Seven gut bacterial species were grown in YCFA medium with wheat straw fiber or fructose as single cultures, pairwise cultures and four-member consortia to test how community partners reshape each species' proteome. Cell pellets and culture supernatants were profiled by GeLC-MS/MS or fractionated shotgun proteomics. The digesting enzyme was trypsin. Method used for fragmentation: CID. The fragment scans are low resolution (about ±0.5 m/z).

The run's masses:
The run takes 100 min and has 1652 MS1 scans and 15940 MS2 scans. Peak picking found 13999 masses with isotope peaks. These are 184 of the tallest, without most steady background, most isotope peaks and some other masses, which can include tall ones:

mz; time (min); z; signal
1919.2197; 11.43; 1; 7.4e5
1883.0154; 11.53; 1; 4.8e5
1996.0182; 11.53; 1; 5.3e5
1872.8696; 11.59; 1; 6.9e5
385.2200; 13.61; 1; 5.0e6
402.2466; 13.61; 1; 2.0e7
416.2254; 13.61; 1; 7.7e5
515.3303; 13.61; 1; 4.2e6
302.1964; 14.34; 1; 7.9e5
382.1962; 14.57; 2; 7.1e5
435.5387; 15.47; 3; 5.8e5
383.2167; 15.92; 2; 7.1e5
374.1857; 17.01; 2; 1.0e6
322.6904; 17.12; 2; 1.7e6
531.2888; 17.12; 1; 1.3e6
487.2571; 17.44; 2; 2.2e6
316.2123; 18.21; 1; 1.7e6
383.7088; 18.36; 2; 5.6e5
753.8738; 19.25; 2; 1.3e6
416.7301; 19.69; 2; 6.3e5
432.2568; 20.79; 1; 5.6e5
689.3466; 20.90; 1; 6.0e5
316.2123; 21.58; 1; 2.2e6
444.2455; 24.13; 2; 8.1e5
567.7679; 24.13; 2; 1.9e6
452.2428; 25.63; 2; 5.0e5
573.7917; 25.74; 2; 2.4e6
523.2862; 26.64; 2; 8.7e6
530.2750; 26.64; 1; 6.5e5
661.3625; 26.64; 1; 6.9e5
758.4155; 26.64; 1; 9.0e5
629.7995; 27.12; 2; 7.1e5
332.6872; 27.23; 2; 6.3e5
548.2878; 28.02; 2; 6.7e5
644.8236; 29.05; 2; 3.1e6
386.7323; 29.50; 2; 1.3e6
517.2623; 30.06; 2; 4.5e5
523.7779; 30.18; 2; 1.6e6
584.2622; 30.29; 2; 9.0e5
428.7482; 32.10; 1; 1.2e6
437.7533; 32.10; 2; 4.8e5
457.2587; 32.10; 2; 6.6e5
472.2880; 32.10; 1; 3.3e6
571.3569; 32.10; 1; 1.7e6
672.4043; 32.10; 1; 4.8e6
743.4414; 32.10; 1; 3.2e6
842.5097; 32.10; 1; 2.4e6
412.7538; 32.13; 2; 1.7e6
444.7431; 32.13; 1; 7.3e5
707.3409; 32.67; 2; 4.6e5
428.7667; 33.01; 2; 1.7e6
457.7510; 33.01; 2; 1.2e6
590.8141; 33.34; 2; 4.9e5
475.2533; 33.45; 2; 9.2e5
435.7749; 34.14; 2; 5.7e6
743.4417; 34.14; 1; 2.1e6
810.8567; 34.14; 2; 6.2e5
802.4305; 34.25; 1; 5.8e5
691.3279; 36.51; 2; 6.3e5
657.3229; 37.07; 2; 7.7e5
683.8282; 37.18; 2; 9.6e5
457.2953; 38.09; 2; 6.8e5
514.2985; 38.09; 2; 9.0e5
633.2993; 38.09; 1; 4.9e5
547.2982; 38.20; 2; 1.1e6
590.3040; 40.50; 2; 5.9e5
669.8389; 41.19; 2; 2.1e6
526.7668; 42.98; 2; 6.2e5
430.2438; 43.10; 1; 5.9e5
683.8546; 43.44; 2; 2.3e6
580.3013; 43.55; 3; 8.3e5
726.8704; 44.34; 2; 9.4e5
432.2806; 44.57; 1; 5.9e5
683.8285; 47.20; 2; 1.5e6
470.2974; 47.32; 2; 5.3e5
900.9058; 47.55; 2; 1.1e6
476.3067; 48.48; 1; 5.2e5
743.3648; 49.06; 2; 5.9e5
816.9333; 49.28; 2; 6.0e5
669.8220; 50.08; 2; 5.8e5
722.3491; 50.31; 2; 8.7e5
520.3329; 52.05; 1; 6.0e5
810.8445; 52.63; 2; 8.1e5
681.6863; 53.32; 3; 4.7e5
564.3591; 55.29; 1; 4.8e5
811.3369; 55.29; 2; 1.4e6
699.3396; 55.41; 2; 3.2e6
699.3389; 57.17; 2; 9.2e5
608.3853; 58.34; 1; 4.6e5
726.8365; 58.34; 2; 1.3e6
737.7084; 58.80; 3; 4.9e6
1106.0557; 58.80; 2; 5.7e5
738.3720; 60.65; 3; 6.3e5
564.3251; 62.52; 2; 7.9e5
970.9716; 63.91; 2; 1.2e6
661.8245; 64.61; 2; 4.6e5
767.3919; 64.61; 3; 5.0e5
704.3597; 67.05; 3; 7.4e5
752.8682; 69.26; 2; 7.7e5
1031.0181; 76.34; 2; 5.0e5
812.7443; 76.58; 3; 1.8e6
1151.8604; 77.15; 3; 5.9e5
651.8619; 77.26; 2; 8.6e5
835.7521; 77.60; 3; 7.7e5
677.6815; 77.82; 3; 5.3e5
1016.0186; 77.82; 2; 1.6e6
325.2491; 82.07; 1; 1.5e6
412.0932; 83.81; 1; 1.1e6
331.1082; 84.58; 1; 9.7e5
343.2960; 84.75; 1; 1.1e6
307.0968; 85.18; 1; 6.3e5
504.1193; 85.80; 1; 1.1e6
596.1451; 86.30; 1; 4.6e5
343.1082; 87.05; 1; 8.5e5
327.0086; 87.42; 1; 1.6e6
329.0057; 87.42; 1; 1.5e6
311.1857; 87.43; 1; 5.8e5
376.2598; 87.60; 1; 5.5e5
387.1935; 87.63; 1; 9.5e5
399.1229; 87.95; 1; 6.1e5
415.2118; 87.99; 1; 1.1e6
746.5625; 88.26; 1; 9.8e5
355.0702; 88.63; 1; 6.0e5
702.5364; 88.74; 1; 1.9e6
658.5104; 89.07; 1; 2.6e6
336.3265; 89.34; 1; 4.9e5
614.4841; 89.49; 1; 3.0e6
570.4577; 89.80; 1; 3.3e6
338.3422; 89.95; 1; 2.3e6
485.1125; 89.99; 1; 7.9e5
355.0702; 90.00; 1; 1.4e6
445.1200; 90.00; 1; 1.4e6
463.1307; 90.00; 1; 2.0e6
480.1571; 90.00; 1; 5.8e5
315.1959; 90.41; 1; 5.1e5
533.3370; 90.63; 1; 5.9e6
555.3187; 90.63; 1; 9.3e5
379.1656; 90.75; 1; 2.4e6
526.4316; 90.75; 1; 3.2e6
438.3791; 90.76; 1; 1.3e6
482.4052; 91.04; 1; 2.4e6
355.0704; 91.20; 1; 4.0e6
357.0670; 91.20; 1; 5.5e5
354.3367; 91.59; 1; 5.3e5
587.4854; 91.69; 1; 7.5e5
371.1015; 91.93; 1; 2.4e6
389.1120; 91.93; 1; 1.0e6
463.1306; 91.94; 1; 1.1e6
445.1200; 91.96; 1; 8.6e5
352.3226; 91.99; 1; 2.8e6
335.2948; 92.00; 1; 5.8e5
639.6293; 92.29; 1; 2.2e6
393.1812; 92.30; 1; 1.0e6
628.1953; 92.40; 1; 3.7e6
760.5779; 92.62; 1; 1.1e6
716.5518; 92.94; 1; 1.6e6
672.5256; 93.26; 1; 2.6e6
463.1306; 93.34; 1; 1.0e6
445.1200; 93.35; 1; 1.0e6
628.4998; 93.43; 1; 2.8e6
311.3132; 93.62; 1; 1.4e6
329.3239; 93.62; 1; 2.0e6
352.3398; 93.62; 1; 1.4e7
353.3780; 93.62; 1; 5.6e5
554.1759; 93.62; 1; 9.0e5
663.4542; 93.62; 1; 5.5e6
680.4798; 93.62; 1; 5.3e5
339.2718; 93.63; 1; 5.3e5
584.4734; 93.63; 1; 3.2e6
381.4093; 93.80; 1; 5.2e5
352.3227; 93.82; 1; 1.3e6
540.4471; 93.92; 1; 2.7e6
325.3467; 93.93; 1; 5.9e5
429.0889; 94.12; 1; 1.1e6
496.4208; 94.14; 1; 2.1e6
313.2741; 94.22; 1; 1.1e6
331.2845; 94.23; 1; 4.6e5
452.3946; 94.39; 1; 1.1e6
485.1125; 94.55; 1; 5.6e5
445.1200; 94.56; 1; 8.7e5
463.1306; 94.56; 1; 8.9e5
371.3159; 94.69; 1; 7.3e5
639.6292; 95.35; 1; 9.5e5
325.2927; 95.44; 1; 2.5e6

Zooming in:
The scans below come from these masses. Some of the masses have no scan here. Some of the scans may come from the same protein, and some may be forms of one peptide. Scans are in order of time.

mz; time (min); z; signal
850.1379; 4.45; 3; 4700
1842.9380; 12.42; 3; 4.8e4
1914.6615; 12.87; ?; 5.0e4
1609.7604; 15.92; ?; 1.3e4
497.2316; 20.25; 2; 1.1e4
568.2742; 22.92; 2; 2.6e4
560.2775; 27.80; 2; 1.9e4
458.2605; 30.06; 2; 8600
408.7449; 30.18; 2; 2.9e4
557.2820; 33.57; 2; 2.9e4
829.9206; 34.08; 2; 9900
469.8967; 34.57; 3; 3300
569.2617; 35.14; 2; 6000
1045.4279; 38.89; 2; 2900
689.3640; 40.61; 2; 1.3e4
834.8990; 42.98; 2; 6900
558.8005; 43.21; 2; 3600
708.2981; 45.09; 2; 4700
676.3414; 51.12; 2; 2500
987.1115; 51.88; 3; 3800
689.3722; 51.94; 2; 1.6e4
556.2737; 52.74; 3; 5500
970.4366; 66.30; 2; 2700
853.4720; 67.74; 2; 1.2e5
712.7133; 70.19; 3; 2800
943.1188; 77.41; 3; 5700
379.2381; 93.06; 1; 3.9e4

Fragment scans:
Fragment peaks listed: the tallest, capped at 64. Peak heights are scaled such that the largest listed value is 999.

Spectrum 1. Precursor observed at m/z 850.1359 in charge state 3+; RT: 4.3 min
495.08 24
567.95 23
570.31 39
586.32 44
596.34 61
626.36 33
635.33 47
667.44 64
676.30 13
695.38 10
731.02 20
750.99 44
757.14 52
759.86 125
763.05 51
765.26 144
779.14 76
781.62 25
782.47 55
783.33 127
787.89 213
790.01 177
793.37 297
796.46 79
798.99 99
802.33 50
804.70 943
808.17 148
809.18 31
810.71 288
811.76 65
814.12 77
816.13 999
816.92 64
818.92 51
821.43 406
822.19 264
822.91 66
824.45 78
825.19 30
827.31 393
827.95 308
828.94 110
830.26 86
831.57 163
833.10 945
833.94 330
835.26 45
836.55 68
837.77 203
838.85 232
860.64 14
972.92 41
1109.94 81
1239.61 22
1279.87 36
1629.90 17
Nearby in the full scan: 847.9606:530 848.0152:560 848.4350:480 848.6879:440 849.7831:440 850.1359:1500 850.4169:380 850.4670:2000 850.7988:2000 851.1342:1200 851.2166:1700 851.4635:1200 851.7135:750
Matched peaks: none made
Match: unknown

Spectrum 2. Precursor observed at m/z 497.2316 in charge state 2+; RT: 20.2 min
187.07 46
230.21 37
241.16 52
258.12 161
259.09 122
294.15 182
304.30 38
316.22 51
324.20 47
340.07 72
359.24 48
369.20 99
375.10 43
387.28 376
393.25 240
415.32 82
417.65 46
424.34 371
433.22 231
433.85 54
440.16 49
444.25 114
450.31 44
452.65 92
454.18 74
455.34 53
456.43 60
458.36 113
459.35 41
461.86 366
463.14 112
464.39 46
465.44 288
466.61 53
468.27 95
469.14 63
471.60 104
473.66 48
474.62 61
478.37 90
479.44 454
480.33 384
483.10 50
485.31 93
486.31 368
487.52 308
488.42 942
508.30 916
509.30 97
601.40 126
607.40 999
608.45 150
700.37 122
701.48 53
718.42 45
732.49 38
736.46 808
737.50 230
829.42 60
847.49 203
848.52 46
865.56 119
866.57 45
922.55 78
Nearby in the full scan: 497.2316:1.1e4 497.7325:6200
Matched peaks: y(2) +M[+15.9949]K = 294.15, y(3) +V = 393.25, y(4) +D = 508.30, y(5) +V = 607.40, y(5)^2 = 304.30, y(6) +E = 736.46, y(7) +E = 865.56, y(7)^2 = 433.22, y(8) +G = 922.55, y(8)^2 = 461.86, b(3) +AGE = 258.12, b(4) +E = 387.28, b(5) +V = 486.31, b(6) +D = 601.40, b(7) +V = 700.37, b(8) +M[+15.9949] = 847.49, y(6)-H2O = 718.42, b(4)-H2O = 369.20, b(5)-H2O = 468.27, b(8)-H2O = 829.42, a(3) = 230.21, a(4) = 359.24, a(5) = 458.36, p-H2O^2 = 488.42, y(4) isotope = 509.30, y(5) isotope = 608.45, b(7) isotope = 701.48, y(6) isotope = 737.50, y(7) isotope = 866.57
Match: AGEEVDVM[+15.9949]K (confident, 99%)
Source protein: Ion-translocating oxidoreductase complex subunit D (rnfD, A0A1M6EH99, Butyrivibrio fibrisolvens)

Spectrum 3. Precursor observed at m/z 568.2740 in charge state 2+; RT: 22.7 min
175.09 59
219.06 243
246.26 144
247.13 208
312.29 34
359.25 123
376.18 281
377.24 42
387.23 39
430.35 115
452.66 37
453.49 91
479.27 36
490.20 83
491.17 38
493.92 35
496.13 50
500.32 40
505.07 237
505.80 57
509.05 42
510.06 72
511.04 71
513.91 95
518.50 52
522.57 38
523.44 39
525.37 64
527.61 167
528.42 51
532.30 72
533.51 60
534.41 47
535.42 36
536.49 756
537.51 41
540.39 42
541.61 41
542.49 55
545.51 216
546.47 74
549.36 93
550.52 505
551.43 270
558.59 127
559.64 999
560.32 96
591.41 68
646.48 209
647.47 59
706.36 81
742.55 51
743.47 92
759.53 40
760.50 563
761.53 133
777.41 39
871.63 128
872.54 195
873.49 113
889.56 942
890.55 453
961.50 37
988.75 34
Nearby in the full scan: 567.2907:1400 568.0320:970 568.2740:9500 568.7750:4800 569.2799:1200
Matched peaks: y(1) +R = 175.09, y(2) +A = 246.26, y(3) +I = 359.25, y(4) +A = 430.35, y(5) +D = 545.51, y(6) +T = 646.48, y(7) +N = 760.50, y(8) +E = 889.56, y(9) +V = 988.75, b(2) +M[+15.9949]V = 247.13, b(3) +E = 376.18, b(4) +N = 490.20, b(5) +T = 591.41, b(6) +D = 706.36, b(7) +A = 777.41, b(9) +IA = 961.50, y(7)-H2O = 742.55, y(7)-NH3 = 743.47, b(7)-H2O = 759.53, a(2) = 219.06, b(8)-H2O or y(8)-NH3 = 872.54, p-H2O^2 = 559.64, b(3) isotope = 377.24, y(5) isotope = 546.47, y(6) isotope = 647.47, y(7) isotope = 761.53
Match: M[+15.9949]VENTDAIAR (confident, 99%)
Source protein: Putative endopeptidase (SAMN02745229_03745, A0A1M6EM26, Butyrivibrio fibrisolvens)

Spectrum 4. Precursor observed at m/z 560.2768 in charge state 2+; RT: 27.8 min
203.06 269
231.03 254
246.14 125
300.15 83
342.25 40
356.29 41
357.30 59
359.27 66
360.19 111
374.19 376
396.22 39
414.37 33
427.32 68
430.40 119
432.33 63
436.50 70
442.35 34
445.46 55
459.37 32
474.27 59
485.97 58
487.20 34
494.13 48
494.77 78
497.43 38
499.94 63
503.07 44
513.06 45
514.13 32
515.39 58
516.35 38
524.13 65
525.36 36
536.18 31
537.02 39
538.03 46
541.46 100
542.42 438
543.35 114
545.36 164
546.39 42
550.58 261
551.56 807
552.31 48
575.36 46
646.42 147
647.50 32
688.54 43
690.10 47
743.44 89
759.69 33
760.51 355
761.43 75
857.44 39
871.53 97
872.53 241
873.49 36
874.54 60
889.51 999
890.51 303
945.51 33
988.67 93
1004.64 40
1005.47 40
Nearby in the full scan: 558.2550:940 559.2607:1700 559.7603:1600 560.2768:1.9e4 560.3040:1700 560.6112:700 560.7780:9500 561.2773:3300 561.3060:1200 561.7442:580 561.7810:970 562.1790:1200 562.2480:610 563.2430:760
Compared with scan 3, the neutral mass is about 15.99 Da lighter. The peaks in common include scan 3's y(2), y(3), y(4), y(5), y(6), y(7), y(8) and y(9). Moved by the same mass: that scan's b(2) to 231.03, b(3) to 360.19, b(4) to 474.27, b(5) to 575.36, b(9) to 945.51.
Matched peaks: y(2) +AR = 246.14, y(3) +I = 359.27, y(4) +A = 430.40, y(5) +D = 545.36, y(6) +T = 646.42, y(7) +N = 760.51, y(8) +E = 889.51, y(9) +V = 988.67, b(2) +MV = 231.03, b(3) +E = 360.19, b(4) +N = 474.27, b(5) +T = 575.36, b(8) +DAI = 874.54, b(9) +A = 945.51, y(8)-H2O = 871.53, y(8)-NH3 = 872.53, b(8)-NH3 = 857.44, a(2) = 203.06, b(7)-H2O or y(7)-NH3 = 743.44, p-H2O^2 = 551.56, y(5) isotope = 546.39, y(6) isotope = 647.50, y(8)-NH3 isotope = 873.49, y(8) isotope = 890.51
Match: MVENTDAIAR (confident, 99%)
Source protein: Putative endopeptidase (SAMN02745229_03745, A0A1M6EM26, Butyrivibrio fibrisolvens)

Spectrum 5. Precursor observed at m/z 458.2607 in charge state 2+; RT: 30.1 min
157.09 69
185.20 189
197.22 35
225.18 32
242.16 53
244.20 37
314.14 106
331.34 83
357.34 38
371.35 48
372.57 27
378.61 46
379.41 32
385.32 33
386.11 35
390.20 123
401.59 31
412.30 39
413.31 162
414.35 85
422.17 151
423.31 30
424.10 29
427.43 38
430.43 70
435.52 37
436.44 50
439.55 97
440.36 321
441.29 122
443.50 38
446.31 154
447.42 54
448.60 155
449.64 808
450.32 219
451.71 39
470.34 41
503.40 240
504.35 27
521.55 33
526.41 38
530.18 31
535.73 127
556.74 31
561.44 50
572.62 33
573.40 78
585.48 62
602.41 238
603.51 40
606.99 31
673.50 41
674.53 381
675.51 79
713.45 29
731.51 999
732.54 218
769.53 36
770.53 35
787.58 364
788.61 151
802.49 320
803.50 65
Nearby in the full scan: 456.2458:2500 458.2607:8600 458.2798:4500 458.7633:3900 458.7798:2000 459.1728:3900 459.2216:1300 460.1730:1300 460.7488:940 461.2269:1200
Matched peaks: y(3) +NEK = 390.20, y(4) +L = 503.40, y(5) +V = 602.41, y(6) +E = 731.51, y(7) +A = 802.49, b(2) +IA = 185.20, b(3) +E = 314.14, b(4) +V = 413.31, b(5) +L = 526.41, b(7) +NE = 769.53, y(6)-H2O = 713.45, a(4) = 385.32, p-H2O^2 = 449.64, y(4) isotope = 504.35, y(5) isotope = 603.51, y(6) isotope = 732.54, y(7) isotope = 803.50
Match: IAEVLNEK (confident, 99%)
Source protein: ATP-binding cassette, subfamily B (SAMN02745229_00583, A0A1M5TP92, Butyrivibrio fibrisolvens)

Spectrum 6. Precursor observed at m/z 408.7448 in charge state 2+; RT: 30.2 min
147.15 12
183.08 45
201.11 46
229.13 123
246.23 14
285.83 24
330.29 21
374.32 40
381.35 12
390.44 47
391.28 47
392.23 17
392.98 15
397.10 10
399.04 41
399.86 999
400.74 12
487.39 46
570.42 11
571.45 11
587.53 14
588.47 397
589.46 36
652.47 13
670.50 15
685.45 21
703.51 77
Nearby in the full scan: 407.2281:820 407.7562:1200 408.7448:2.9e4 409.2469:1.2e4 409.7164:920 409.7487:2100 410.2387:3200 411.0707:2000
Matched peaks: y(1) +K = 147.15, y(2) +V = 246.23, y(3) +Q = 374.32, y(4) +L = 487.39, y(5) +T = 588.47, y(6) +D = 703.51, b(2) +LD = 229.13, b(3) +T = 330.29, b(6) +LQV = 670.50, y(5)-H2O^2 = 285.83, y(6)-H2O = 685.45, b(6)-H2O = 652.47, a(2) = 201.11, p-H2O^2 = 399.86, y(5) isotope = 589.46
Match: LDTLQVK (confident, 99%)
Source protein: Putative endopeptidase (SAMN02745229_03745, A0A1M6EM26, Butyrivibrio fibrisolvens)

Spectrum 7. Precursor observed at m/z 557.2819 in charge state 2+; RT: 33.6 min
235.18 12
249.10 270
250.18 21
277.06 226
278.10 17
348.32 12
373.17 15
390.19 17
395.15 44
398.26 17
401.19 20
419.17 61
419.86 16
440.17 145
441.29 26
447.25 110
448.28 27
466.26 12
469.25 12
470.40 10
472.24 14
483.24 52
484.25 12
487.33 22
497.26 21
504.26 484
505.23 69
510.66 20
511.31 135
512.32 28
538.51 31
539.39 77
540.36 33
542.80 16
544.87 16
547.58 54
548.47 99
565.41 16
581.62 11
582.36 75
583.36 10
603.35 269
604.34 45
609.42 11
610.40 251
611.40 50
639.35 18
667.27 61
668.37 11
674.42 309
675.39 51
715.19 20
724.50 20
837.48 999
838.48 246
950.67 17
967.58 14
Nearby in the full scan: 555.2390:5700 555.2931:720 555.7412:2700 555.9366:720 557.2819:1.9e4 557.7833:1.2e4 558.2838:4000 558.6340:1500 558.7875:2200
Matched peaks: y(4) = 447.25, y(5) +G = 504.26, y(6) +V = 603.35, y(7) +A = 674.42, y(8) +Y = 837.48, y(8)^2 = 419.17, b(2) +YL = 277.06, b(3) +Y = 440.17, b(4) +A = 511.31, b(5) +V = 610.40, b(6) +G = 667.27, b(8) +GN = 838.48, y(5)-NH3 = 487.33, a(2) = 249.10, a(4) = 483.24, a(5) = 582.36, p-H2O^2 = 548.47, b(3) isotope = 441.29, y(4) isotope = 448.28, y(5) isotope = 505.23, b(4) isotope = 512.32, y(6) isotope = 604.34, b(5) isotope = 611.40, b(6) isotope = 668.37, y(7) isotope = 675.39
Match: YLYAVGGNEK (confident, 99%)
Source protein: Xylose transport system permease protein XylH (SAMN02745229_00829, A0A1M5V1J1, Butyrivibrio fibrisolvens)

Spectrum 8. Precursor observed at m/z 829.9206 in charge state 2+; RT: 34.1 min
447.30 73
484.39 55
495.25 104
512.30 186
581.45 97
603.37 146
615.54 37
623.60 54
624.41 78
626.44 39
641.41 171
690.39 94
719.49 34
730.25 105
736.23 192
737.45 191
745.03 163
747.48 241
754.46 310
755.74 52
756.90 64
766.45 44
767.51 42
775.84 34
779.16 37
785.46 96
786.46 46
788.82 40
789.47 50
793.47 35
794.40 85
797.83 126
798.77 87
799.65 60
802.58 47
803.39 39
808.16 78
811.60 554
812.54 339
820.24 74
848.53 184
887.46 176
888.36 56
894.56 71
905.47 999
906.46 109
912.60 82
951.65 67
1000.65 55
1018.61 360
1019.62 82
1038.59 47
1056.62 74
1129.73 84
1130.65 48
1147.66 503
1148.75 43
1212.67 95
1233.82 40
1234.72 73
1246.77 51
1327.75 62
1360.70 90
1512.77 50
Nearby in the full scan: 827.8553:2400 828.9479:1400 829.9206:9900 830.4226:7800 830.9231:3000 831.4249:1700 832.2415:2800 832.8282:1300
Matched peaks: y(4) = 447.30, y(6) +GV = 603.37, y(7) +S = 690.39, y(8) +G = 747.48, y(9) +T = 848.53, y(10) +G = 905.47, y(11) +I = 1018.61, y(12) +E = 1147.66, y(13) +V = 1246.77, y(14) +N = 1360.70, y(15)^2 +Q = 745.03, b(5) = 512.30, b(6) +E = 641.41, b(7) +I = 754.46, b(8) +G = 811.60, b(9) +T = 912.60, b(11) +GS = 1056.62, b(13) +GV = 1212.67, b(14) +D = 1327.75, b(16) +GQ = 1512.77, y(10)-H2O = 887.46, y(11)-H2O = 1000.65, y(16)-H2O^2 = 785.46, b(5)-NH3 = 495.25, b(6)-NH3 = 624.41, b(8)-H2O = 793.47, b(9)-H2O = 894.56, b(10)-H2O = 951.65, b(11)-H2O = 1038.59, a(5) = 484.39, b(8)-NH3 or y(16)^2 = 794.40, b(8) isotope = 812.54, y(10)-H2O isotope = 888.36, y(10) isotope = 906.46, y(11) isotope = 1019.62, y(12) isotope = 1148.75
Match: AVQNVEIGTGSGVDGQK (confident, 99%)
Source protein: Arabinoxylan arabinofuranohydrolase (SAMN02745229_01657, A0A1M5YP39, Butyrivibrio fibrisolvens)

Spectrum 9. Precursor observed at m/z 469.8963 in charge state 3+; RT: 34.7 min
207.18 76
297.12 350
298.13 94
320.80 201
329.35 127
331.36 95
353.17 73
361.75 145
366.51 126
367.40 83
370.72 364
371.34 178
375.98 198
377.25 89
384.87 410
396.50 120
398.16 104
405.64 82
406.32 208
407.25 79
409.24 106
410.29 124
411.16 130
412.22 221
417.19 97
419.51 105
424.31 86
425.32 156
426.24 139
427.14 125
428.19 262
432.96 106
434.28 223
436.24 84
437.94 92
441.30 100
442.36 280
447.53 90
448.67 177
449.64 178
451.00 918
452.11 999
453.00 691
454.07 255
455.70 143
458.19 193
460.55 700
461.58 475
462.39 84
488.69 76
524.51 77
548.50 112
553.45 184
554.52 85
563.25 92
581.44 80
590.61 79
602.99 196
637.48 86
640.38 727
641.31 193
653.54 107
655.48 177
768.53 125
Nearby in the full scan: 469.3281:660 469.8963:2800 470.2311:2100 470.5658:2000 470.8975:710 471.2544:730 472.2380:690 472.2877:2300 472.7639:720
Matched peaks: y(4) = 406.32, y(5) +F = 553.45, y(6) +S = 640.38, y(6)^2 = 320.80, y(7)^2 +I = 377.25, b(6) = 655.48, b(7) +I = 768.53, b(7)^2 = 384.87, b(11)^2 = 602.99, y(8)^2 or b(8)^2 = 428.19, y(4) isotope = 407.25, y(6) isotope = 641.31
Match: TTHVDTISFSN[+0.9840]GK (probable, 95%)
Source protein: Arabinoxylan arabinofuranohydrolase (SAMN02745229_01657, A0A1M5YP39, Butyrivibrio fibrisolvens)

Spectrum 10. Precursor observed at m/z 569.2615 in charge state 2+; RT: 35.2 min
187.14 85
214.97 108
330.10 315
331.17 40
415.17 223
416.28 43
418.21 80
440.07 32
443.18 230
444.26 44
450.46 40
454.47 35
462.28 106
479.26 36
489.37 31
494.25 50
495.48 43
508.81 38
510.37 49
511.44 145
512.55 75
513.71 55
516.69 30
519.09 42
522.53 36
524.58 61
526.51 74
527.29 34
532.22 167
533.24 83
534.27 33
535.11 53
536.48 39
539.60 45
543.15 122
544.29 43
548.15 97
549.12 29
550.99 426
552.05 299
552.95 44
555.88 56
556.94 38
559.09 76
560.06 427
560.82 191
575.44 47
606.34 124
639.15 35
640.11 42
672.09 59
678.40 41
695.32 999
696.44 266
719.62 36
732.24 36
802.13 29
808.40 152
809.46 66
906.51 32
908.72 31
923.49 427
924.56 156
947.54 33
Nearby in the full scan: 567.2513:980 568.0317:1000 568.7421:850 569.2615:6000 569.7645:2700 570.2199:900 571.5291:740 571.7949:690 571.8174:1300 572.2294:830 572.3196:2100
Matched peaks: y(3) +NER = 418.21, y(4) +N = 532.22, y(5) +Y = 695.32, y(6) +I = 808.40, y(7) +D = 923.49, y(7)^2 = 462.28, b(2) +DV = 214.97, b(3) +D = 330.10, b(4) +I = 443.18, b(5) +Y = 606.34, a(2) = 187.14, p-H2O^2 = 560.06, b(4) isotope = 444.26, y(5) isotope = 696.44, y(6) isotope = 809.46, y(7) isotope = 924.56
Match: DVDIYNNER (confident, 99%)
Source protein: CDP-glycerol glycerophosphotransferase (SAMN02745229_03540, A0A1M6DJ28, Butyrivibrio fibrisolvens)

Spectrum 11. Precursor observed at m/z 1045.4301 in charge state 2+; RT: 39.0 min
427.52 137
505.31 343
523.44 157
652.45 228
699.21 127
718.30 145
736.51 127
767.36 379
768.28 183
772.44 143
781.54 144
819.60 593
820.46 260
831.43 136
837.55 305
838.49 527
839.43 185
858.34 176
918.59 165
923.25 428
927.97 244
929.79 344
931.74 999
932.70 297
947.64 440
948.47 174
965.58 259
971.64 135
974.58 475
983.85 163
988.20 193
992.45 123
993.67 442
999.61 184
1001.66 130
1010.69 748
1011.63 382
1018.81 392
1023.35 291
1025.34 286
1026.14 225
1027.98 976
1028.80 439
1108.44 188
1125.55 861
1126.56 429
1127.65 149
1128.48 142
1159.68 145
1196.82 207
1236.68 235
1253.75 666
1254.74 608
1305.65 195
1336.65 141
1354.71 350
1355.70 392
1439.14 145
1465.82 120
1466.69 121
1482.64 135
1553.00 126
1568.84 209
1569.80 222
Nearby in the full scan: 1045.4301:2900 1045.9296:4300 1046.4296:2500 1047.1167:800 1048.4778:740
Matched peaks: y(4) = 505.31, y(5) +F = 652.45, y(6) +D = 767.36, y(7) +A = 838.49, y(9) +GD = 1010.69, y(10) +N[+0.9840] = 1125.55, y(12) +GA = 1253.75, y(13) +T = 1354.71, y(14) +Q = 1482.64, y(15) +S = 1569.80, y(17)^2 +YE = 931.74, b(6) = 736.51, b(7) +T = 837.55, b(9) +GA = 965.58, y(13)-H2O = 1336.65, b(13)-H2O = 1305.65, y(6) isotope = 768.28, y(7) isotope = 839.43, y(9) isotope = 1011.63, y(10) isotope = 1126.56, y(12) isotope = 1254.74
Match: EVYESQTGAN[+0.9840]GDADFDEKN (probable, 95%)
Source protein: ATP-binding cassette, subfamily B (SAMN02745229_00583, A0A1M5TP92, Butyrivibrio fibrisolvens)

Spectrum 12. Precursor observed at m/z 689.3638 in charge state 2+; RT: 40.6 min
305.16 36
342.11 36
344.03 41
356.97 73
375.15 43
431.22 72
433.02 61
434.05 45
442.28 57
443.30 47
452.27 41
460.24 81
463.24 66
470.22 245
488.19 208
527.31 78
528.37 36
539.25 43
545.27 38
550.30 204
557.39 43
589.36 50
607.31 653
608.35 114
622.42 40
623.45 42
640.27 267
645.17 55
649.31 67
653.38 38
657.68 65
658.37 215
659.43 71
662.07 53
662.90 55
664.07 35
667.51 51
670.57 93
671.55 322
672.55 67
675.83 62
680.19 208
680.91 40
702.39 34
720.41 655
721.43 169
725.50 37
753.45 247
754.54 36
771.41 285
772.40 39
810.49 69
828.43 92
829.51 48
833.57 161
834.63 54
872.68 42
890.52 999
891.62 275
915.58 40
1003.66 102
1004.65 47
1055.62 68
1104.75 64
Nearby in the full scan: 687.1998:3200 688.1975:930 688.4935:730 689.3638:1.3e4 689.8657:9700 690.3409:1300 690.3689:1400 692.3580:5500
Matched peaks: y(3) +SAK = 305.16, y(5) +TG = 463.24, y(6) +S = 550.30, y(7) +G = 607.31, y(8) +I = 720.41, y(9) +I = 833.57, y(10) +G = 890.52, y(11) +I = 1003.66, y(12) +T = 1104.75, b(4) = 375.15, b(5) +I = 488.19, b(6) +G = 545.27, b(7) +I = 658.37, b(8) +I = 771.41, b(9) +G = 828.43, b(10) +S = 915.58, y(7)-H2O = 589.36, y(8)-H2O = 702.39, b(5)-H2O = 470.22, b(6)-H2O = 527.31, b(7)-H2O = 640.27, b(8)-H2O = 753.45, b(9)-H2O = 810.49, b(12)-H2O = 1055.62, a(5) = 460.24, p-H2O^2 = 680.19, b(6)-H2O isotope = 528.37, y(7) isotope = 608.35, b(7) isotope = 659.43, y(8) isotope = 721.43, b(8)-H2O isotope = 754.54, b(8) isotope = 772.40, b(9) isotope = 829.51, y(9) isotope = 834.63, y(10) isotope = 891.62, y(11) isotope = 1004.65
Match: SGETIGIIGSTGSAK (confident, 99%)
Source protein: ATP-binding cassette, subfamily B (SAMN02745229_00583, A0A1M5TP92, Butyrivibrio fibrisolvens)

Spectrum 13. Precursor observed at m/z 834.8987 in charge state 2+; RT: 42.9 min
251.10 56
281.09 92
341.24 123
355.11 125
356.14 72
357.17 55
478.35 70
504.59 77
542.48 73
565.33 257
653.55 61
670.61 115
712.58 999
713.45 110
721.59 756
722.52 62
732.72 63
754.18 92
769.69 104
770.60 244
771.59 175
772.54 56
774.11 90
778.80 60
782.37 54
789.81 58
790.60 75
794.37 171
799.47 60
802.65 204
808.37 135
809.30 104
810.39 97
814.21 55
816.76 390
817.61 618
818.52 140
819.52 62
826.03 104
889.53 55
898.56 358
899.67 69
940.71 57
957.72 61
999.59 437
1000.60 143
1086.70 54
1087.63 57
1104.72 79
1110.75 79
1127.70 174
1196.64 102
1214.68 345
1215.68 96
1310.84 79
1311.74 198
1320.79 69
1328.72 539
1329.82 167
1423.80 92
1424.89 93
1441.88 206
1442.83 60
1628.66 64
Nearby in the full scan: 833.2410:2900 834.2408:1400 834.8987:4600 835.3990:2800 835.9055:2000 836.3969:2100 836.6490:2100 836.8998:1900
Matched peaks: y(4) = 478.35, y(5) +S = 565.33, y(6) +M[+15.9949] = 712.58, y(7) +W = 898.56, y(8) +T = 999.59, y(9) +Q = 1127.70, y(10) +S = 1214.68, y(11) +N = 1328.72, y(12) +I = 1441.88, y(12)^2 = 721.59, b(3) +NII = 341.24, b(5) +NS = 542.48, b(6) +Q = 670.61, b(7) +T = 771.59, b(8) +W = 957.72, b(9) +M[+15.9949] = 1104.72, b(11) +SE = 1320.79, y(9)-NH3 = 1110.75, y(10)-H2O = 1196.64, y(11)-H2O = 1310.84, y(11)-NH3 = 1311.74, y(12)-H2O = 1423.80, b(6)-NH3 = 653.55, b(8)-NH3 = 940.71, b(9)-H2O = 1086.70, b(9)-NH3 = 1087.63, p-H2O^2 = 826.03, y(6) isotope = 713.45, b(7) isotope = 772.54, y(7) isotope = 899.67, y(8) isotope = 1000.60, y(10) isotope = 1215.68, y(11) isotope = 1329.82, y(12) isotope = 1442.83
Match: NIINSQTWM[+15.9949]SETTK (confident, 99%)
Source protein: Putative endopeptidase (SAMN02745229_03745, A0A1M6EM26, Butyrivibrio fibrisolvens)

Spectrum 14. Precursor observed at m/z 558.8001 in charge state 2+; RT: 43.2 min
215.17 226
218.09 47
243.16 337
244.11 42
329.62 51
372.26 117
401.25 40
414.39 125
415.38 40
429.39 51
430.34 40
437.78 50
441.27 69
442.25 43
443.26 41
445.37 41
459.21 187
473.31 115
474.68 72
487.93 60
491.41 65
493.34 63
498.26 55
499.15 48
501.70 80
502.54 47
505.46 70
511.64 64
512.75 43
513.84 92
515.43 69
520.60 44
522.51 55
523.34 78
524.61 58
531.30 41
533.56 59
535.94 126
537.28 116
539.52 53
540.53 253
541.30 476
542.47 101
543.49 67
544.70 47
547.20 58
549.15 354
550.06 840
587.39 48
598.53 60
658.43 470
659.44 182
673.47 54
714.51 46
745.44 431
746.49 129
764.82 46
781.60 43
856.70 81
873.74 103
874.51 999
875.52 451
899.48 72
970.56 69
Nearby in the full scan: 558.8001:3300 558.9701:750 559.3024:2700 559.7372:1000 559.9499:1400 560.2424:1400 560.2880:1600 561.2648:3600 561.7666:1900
Matched peaks: y(2) +AK = 218.09, y(4) +PV = 414.39, y(6) +PF = 658.43, y(7) +S = 745.44, y(8) +E = 874.51, y(8)^2 = 437.78, b(2) +LE = 243.16, b(3) +E = 372.26, b(4) +S = 459.21, b(8) = 899.48, b(9) +A = 970.56, b(4)-H2O = 441.27, a(2) = 215.17, p-H2O^2 = 550.06, y(4) isotope = 415.38, y(6) isotope = 659.44, y(7) isotope = 746.49, y(8) isotope = 875.52
Match: LEESPFPVAK (confident, 99%)
Source protein: CDP-glycerol glycerophosphotransferase (SAMN02745229_03540, A0A1M6DJ28, Butyrivibrio fibrisolvens)

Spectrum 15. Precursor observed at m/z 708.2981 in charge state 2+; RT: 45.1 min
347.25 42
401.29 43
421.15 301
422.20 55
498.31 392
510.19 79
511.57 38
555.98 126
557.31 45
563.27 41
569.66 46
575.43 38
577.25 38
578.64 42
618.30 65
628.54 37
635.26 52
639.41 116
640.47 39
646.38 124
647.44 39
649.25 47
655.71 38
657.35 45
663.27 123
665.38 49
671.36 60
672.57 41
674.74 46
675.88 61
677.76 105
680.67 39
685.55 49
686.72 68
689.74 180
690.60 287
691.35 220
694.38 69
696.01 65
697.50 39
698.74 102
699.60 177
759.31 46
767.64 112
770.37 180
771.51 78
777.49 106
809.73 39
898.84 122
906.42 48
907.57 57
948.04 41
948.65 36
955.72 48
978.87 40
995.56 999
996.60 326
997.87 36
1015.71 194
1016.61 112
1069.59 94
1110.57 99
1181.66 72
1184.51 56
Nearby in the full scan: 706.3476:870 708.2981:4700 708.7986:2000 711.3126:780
Matched peaks: y(3) +N[+0.9840]GR = 347.25, y(5) +EY = 639.41, y(6) +M = 770.37, y(9) +PGA = 995.56, y(9)^2 = 498.31, y(10) +D = 1110.57, y(10)^2 = 555.98, y(11) +A = 1181.66, b(6) = 575.43, b(7) +A = 646.38, b(8) +M = 777.49, b(9) +E = 906.42, b(10) +Y = 1069.59, b(11) +N[+0.9840] = 1184.51, b(6)-H2O = 557.31, b(4) or y(7)^2 = 421.15, p-H2O^2 = 699.60, y(5) isotope = 640.47, b(7) isotope = 647.44, y(6) isotope = 771.51, y(9) isotope = 996.60
Match: FSADPGAMEYN[+0.9840]GR (confident, 98%)
Source protein: Arabinoxylan arabinofuranohydrolase (SAMN02745229_01657, A0A1M5YP39, Butyrivibrio fibrisolvens)

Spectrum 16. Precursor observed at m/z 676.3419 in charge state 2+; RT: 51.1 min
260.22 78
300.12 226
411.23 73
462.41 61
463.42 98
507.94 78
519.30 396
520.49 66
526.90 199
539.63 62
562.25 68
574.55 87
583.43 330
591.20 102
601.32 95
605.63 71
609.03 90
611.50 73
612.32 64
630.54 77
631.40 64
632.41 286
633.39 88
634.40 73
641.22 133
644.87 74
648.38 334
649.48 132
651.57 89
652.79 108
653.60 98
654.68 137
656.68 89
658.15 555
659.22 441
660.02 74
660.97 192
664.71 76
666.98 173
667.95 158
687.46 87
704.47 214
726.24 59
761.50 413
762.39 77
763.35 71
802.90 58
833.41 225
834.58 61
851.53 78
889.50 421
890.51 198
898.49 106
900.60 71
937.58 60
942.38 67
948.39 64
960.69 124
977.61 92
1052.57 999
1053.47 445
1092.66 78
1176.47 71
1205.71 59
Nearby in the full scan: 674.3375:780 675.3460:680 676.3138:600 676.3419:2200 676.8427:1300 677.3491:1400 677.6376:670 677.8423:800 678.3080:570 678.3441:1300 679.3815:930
Matched peaks: y(2) +IK = 260.22, y(4) +SD = 462.41, y(5) +G = 519.30, y(6) +E = 648.38, y(7) +I = 761.50, y(8) +Q = 889.50, y(9) +Y = 1052.57, y(9)^2 = 526.90, y(10)^2 +I = 583.43, b(3) +DAI = 300.12, b(4) +Y = 463.42, b(5) +Q = 591.20, b(6) +I = 704.47, b(7) +E = 833.41, b(8) +G = 890.51, b(9) +S = 977.61, b(10) +D = 1092.66, b(11) +I = 1205.71, y(10)-H2O^2 = 574.55, b(6)-NH3 = 687.46, y(5) isotope = 520.49, y(6) isotope = 649.48, y(7) isotope = 762.39, b(7) isotope = 834.58, y(9) isotope = 1053.47
Match: DAIYQIEGSDIK (confident, 99%)
Source protein: Alpha-galactosidase (SAMN02745229_02998, A0A1M6APS8, Butyrivibrio fibrisolvens)

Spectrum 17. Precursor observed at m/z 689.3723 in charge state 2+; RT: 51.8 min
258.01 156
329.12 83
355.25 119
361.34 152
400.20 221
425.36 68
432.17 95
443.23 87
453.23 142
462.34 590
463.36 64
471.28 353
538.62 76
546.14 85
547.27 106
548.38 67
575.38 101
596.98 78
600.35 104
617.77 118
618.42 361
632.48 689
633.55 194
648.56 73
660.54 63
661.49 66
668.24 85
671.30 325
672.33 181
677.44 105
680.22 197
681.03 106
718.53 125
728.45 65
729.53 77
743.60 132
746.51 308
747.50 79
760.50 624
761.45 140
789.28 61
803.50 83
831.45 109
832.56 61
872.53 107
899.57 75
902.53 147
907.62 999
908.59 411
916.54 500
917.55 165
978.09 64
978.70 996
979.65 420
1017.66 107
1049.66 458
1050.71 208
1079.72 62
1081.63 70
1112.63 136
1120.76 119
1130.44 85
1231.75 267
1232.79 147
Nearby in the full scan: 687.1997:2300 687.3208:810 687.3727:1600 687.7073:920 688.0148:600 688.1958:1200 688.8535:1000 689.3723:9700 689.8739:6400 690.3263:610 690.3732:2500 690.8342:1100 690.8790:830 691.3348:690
Matched peaks: y(3) +LTK = 361.34, y(4) +T = 462.34, y(5) +I = 575.38, y(6) +G = 632.48, y(7) +Q = 760.50, y(8) +F = 907.62, y(9) +A = 978.70, y(10) +A = 1049.66, y(11) +A = 1120.76, b(4) = 329.12, b(5) +A = 400.20, b(6) +A = 471.28, b(7) +F = 618.42, b(8) +Q = 746.51, b(9) +G = 803.50, b(10) +I = 916.54, b(11) +T = 1017.66, b(13) +LT = 1231.75, y(7)-NH3 = 743.60, b(6)-H2O = 453.23, b(7)-H2O = 600.35, b(8)-H2O = 728.45, b(8)-NH3 = 729.53, b(10)-NH3 = 899.57, b(12)-H2O = 1112.63, a(6) = 443.23, y(4) isotope = 463.36, y(6) isotope = 633.55, b(8) isotope = 747.50, y(7) isotope = 761.45, y(8) isotope = 908.59, b(10) isotope = 917.55, y(9) isotope = 979.65, y(10) isotope = 1050.71, b(13) isotope = 1232.79
Match: AGEAAAFQGITLTK (confident, 99%)
Source protein: Arabinoxylan arabinofuranohydrolase (SAMN02745229_01657, A0A1M5YP39, Butyrivibrio fibrisolvens)

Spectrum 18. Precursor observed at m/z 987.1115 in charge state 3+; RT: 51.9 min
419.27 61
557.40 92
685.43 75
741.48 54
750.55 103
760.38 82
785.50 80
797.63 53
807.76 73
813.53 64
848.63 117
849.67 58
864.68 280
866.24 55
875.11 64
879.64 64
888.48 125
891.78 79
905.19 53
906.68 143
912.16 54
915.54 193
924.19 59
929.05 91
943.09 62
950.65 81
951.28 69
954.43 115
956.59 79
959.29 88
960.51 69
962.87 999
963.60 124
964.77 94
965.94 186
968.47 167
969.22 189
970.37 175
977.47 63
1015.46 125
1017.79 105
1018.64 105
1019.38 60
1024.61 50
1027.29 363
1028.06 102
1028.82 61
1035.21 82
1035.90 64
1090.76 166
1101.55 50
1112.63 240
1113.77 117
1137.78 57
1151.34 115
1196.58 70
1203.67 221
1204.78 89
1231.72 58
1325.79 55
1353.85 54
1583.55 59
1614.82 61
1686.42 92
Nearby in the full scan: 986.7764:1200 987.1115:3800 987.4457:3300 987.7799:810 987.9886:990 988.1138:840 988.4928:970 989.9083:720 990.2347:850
Matched peaks: y(6) = 685.43, y(7) +Q = 813.53, y(9) +SD = 1015.46, y(10) +P = 1112.63, y(16)^2 = 864.68, y(18)^2 +PV = 962.87, y(19)^2 +E = 1027.29, y(21)^2 +TF = 1151.34, b(7) = 906.68, b(10) +EPV = 1231.72, b(16)^2 = 924.19, b(20)^2 = 1137.78, b(6)-H2O = 741.48, b(7)-H2O = 888.48, b(17)-H2O^2 = 963.60, a(10) = 1203.67, y(10) isotope = 1113.77
Match: TNQQWTFEPVSGNNDQPSDQPSEQPK with an M+1 precursor (likely, 75%); or TNQQWTFEPVSGNN[+0.9840]DQPSDQPSEQPK (unlikely, 5%); or TNQQWTFEPVSGN[+0.9840]NDQPSDQPSEQPK (unlikely, 5%)
Source protein: Arabinoxylan arabinofuranohydrolase (SAMN02745229_01657, A0A1M5YP39, Butyrivibrio fibrisolvens)

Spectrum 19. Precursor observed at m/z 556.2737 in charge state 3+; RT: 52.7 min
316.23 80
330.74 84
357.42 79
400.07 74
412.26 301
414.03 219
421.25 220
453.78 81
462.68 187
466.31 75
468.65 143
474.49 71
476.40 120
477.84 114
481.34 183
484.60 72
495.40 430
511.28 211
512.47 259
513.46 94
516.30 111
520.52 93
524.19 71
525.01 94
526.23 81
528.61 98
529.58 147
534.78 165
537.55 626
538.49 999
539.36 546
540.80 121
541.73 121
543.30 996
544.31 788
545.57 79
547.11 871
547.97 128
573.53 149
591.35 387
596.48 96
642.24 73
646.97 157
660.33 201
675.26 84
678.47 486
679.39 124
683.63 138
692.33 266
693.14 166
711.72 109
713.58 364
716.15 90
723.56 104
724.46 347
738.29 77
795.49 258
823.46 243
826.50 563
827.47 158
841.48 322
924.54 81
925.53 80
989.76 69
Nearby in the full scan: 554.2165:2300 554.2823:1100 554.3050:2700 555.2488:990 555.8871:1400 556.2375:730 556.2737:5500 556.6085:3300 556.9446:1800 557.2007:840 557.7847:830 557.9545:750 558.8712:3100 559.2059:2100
Matched peaks: y(4) = 476.40, y(5) +D = 591.35, y(6) +S = 678.47, y(7) +Y = 841.48, y(7)^2 = 421.25, y(8)^2 +L = 477.84, b(6) = 713.58, b(7) +L = 826.50, b(7)^2 = 414.03, b(8) +Y = 989.76, b(8)^2 = 495.40, b(10)^2 +SD = 596.48, b(11)^2 +T = 646.97, b(12)^2 +E = 711.72, y(7)-H2O = 823.46, y(6) isotope = 679.39, b(7) isotope = 827.47
Match: LHDLYALYSDTEAR (confident, 99%)
Source protein: Putative endopeptidase (SAMN02745229_03745, A0A1M6EM26, Butyrivibrio fibrisolvens)

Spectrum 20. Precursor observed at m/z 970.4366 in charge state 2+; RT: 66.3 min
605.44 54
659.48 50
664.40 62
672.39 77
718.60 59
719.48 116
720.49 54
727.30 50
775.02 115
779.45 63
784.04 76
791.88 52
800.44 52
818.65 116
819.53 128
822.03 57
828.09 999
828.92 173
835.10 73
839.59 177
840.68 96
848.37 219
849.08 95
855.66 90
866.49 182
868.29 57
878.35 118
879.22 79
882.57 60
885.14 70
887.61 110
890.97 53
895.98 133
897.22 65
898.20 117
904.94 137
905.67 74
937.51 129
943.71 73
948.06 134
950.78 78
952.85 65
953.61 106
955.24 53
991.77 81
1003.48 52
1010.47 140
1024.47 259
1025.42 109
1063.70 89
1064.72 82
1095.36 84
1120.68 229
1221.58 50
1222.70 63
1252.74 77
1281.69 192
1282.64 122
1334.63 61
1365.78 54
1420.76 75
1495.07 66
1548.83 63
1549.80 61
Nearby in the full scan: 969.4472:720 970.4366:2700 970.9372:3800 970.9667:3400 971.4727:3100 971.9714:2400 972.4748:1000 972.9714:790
Matched peaks: y(6) = 719.48, y(7) +F = 866.49, y(8) +A = 937.51, y(9) +S = 1024.47, y(10) +A = 1095.36, y(12) +DA = 1281.69, y(14)^2 +YI = 779.45, y(15)^2 +P = 828.09, b(6) = 659.48, b(10) = 1003.48, b(12) +AF = 1221.58, y(7)-H2O = 848.37, y(6) isotope = 720.49, y(9) isotope = 1025.42, y(12) isotope = 1282.64
Match: EGVPYIDAASAFDEENGR (confident, 99%)
Source protein: non-reducing end alpha-L-arabinofuranosidase (SAMN02745229_00075, A0A1M5PRL4, Butyrivibrio fibrisolvens)

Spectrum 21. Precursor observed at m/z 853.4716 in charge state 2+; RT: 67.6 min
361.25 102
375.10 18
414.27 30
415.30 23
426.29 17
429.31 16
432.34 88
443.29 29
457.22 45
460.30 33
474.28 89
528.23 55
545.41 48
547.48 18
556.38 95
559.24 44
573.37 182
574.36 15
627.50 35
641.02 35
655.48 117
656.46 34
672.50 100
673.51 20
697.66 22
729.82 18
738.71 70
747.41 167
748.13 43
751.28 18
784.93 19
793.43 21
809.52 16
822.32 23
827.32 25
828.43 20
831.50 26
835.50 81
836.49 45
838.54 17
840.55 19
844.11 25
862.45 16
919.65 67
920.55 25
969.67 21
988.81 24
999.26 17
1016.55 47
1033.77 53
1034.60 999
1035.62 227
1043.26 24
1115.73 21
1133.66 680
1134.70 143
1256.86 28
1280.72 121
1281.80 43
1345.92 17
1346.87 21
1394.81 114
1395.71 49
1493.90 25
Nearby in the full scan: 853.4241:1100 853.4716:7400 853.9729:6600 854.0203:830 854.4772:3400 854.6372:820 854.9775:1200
Matched peaks: none made
Match: unknown

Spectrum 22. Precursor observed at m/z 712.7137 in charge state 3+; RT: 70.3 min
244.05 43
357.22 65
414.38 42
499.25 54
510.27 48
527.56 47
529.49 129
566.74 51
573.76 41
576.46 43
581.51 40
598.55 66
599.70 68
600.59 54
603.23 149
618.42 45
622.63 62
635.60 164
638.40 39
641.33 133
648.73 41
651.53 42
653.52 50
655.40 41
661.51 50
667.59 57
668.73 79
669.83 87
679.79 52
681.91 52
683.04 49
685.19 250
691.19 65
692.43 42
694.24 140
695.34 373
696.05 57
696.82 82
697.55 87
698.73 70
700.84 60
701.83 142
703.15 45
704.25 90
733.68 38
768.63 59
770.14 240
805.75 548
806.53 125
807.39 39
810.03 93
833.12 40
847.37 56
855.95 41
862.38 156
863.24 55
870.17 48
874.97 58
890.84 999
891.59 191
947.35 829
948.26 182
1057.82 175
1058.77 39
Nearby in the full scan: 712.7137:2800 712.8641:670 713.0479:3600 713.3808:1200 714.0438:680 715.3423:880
Matched peaks: y(12)^2 = 635.60, y(13)^2 +V = 685.19, y(15)^2 +VA = 770.14, y(16)^2 +A = 805.75, y(17)^2 +L = 862.38, y(18)^2 +G = 890.84, y(19)^2 +L = 947.35, b(2) +DQ = 244.05, b(3) +L = 357.22, b(4) +G = 414.38, b(7) +LAV = 697.55, b(5)-NH3 = 510.27
Match: DQLGLAVAVANDAHITALSEK (confident, 99%)
Source protein: Glucokinase (PRMUPPPA20_22410, A0AA37I2V3, Xylanibacter ruminicola)

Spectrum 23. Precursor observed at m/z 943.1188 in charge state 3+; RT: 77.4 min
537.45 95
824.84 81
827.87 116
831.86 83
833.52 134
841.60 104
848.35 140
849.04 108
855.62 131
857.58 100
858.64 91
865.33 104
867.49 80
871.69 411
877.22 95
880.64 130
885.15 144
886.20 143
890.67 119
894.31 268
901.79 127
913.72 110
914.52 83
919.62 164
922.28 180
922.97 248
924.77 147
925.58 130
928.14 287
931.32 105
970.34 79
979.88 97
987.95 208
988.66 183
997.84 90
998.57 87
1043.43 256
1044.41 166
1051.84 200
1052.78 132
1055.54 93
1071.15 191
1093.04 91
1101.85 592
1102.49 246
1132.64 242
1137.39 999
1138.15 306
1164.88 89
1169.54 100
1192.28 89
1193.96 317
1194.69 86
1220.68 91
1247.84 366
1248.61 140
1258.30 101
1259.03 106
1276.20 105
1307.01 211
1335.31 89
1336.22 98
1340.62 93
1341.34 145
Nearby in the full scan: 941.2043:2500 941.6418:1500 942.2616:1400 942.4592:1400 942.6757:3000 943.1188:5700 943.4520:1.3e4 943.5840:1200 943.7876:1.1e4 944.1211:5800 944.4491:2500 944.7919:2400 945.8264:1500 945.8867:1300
Matched peaks: y(7) = 833.52, y(9) +WI = 1132.64, y(14)^2 = 867.49, y(15)^2 +Q = 931.32, y(16)^2 +I = 987.95, y(18)^2 +VQ = 1101.85, y(19)^2 +A = 1137.39, y(20)^2 +L = 1193.96, y(21)^2 +E = 1258.30, y(22)^2 +P = 1307.01, y(22)^3 = 871.69, y(23)^2 +G = 1335.31, b(16)^2 = 848.35, b(22)^2 = 1247.84, b(23)^2 +G = 1276.20, b(24)^2 +E = 1340.62
Match: TGGPELAVQIQEHGYDWIKEEIGEE (confident, 99%)
Source protein: Fe-S cluster assembly ATPase SufC (sufC, A0A928BTD7, Xylanibacter ruminicola)

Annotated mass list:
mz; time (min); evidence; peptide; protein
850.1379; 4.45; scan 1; unknown; -
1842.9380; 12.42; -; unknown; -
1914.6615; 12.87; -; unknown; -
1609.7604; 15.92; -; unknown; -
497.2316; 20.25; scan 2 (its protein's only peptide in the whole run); AGEEVDVM[+15.9949]K; rnfD (rests on one peptide)
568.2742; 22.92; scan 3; M[+15.9949]VENTDAIAR; Putative endopeptidase (A0A1M6EM26)
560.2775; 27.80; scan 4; MVENTDAIAR; Putative endopeptidase (A0A1M6EM26)
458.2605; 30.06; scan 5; IAEVLNEK; ATP-binding cassette, subfamily B (A0A1M5TP92)
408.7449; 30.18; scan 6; LDTLQVK; Putative endopeptidase (A0A1M6EM26)
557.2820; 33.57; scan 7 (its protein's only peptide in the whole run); YLYAVGGNEK; Xylose transport system permease protein XylH (A0A1M5V1J1) (rests on one peptide)
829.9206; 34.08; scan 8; AVQNVEIGTGSGVDGQK; Arabinoxylan arabinofuranohydrolase (A0A1M5YP39)
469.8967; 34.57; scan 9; TTHVDTISFSN[+0.9840]GK; Arabinoxylan arabinofuranohydrolase (A0A1M5YP39)
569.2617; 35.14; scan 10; DVDIYNNER; CDP-glycerol glycerophosphotransferase (A0A1M6DJ28)
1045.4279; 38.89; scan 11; EVYESQTGAN[+0.9840]GDADFDEKN; ATP-binding cassette, subfamily B (A0A1M5TP92)
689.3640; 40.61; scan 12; SGETIGIIGSTGSAK; ATP-binding cassette, subfamily B (A0A1M5TP92)
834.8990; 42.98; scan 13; NIINSQTWM[+15.9949]SETTK; Putative endopeptidase (A0A1M6EM26)
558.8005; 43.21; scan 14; LEESPFPVAK; CDP-glycerol glycerophosphotransferase (A0A1M6DJ28)
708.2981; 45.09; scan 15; FSADPGAMEYN[+0.9840]GR; Arabinoxylan arabinofuranohydrolase (A0A1M5YP39)
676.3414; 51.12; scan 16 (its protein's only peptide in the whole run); DAIYQIEGSDIK; Alpha-galactosidase (A0A1M6APS8) (rests on one peptide)
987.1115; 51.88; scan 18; TNQQWTFEPVSGNNDQPSDQPSEQPK with an M+1 precursor (uncertain); Arabinoxylan arabinofuranohydrolase (A0A1M5YP39)
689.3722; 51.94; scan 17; AGEAAAFQGITLTK; Arabinoxylan arabinofuranohydrolase (A0A1M5YP39)
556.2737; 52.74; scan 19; LHDLYALYSDTEAR; Putative endopeptidase (A0A1M6EM26)
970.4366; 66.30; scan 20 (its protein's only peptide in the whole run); EGVPYIDAASAFDEENGR; non-reducing end alpha-L-arabinofuranosidase (A0A1M5PRL4) (rests on one peptide)
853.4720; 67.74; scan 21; unknown; -
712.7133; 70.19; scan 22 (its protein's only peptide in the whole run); DQLGLAVAVANDAHITALSEK; Glucokinase (A0AA37I2V3) (rests on one peptide)
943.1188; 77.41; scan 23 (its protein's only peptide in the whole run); TGGPELAVQIQEHGYDWIKEEIGEE; sufC (rests on one peptide)
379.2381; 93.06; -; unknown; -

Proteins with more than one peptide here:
- Scans 3, 4, 6, 13 and 19: 4 peptides of Putative endopeptidase (SAMN02745229_03745, A0A1M6EM26, Butyrivibrio fibrisolvens). These scans cover residues 115-128, 233-242, 402-415 and 422-428 of its 685 residues.
- Scans 5, 11 and 12: 3 peptides of ATP-binding cassette, subfamily B (SAMN02745229_00583, A0A1M5TP92, Butyrivibrio fibrisolvens). These scans cover residues 311-318, 363-377 and 568-586 of its 586 residues.
- Scans 8, 9, 15, 17 and 18: 5 peptides of Arabinoxylan arabinofuranohydrolase (SAMN02745229_01657, A0A1M5YP39, Butyrivibrio fibrisolvens). These scans cover residues 35-48, 64-76, 348-360, 547-563 and 657-682 of its 807 residues.
- Scans 10 and 14: 2 peptides of CDP-glycerol glycerophosphotransferase (SAMN02745229_03540, A0A1M6DJ28, Butyrivibrio fibrisolvens). These scans cover residues 350-358 and 364-373 of its 422 residues.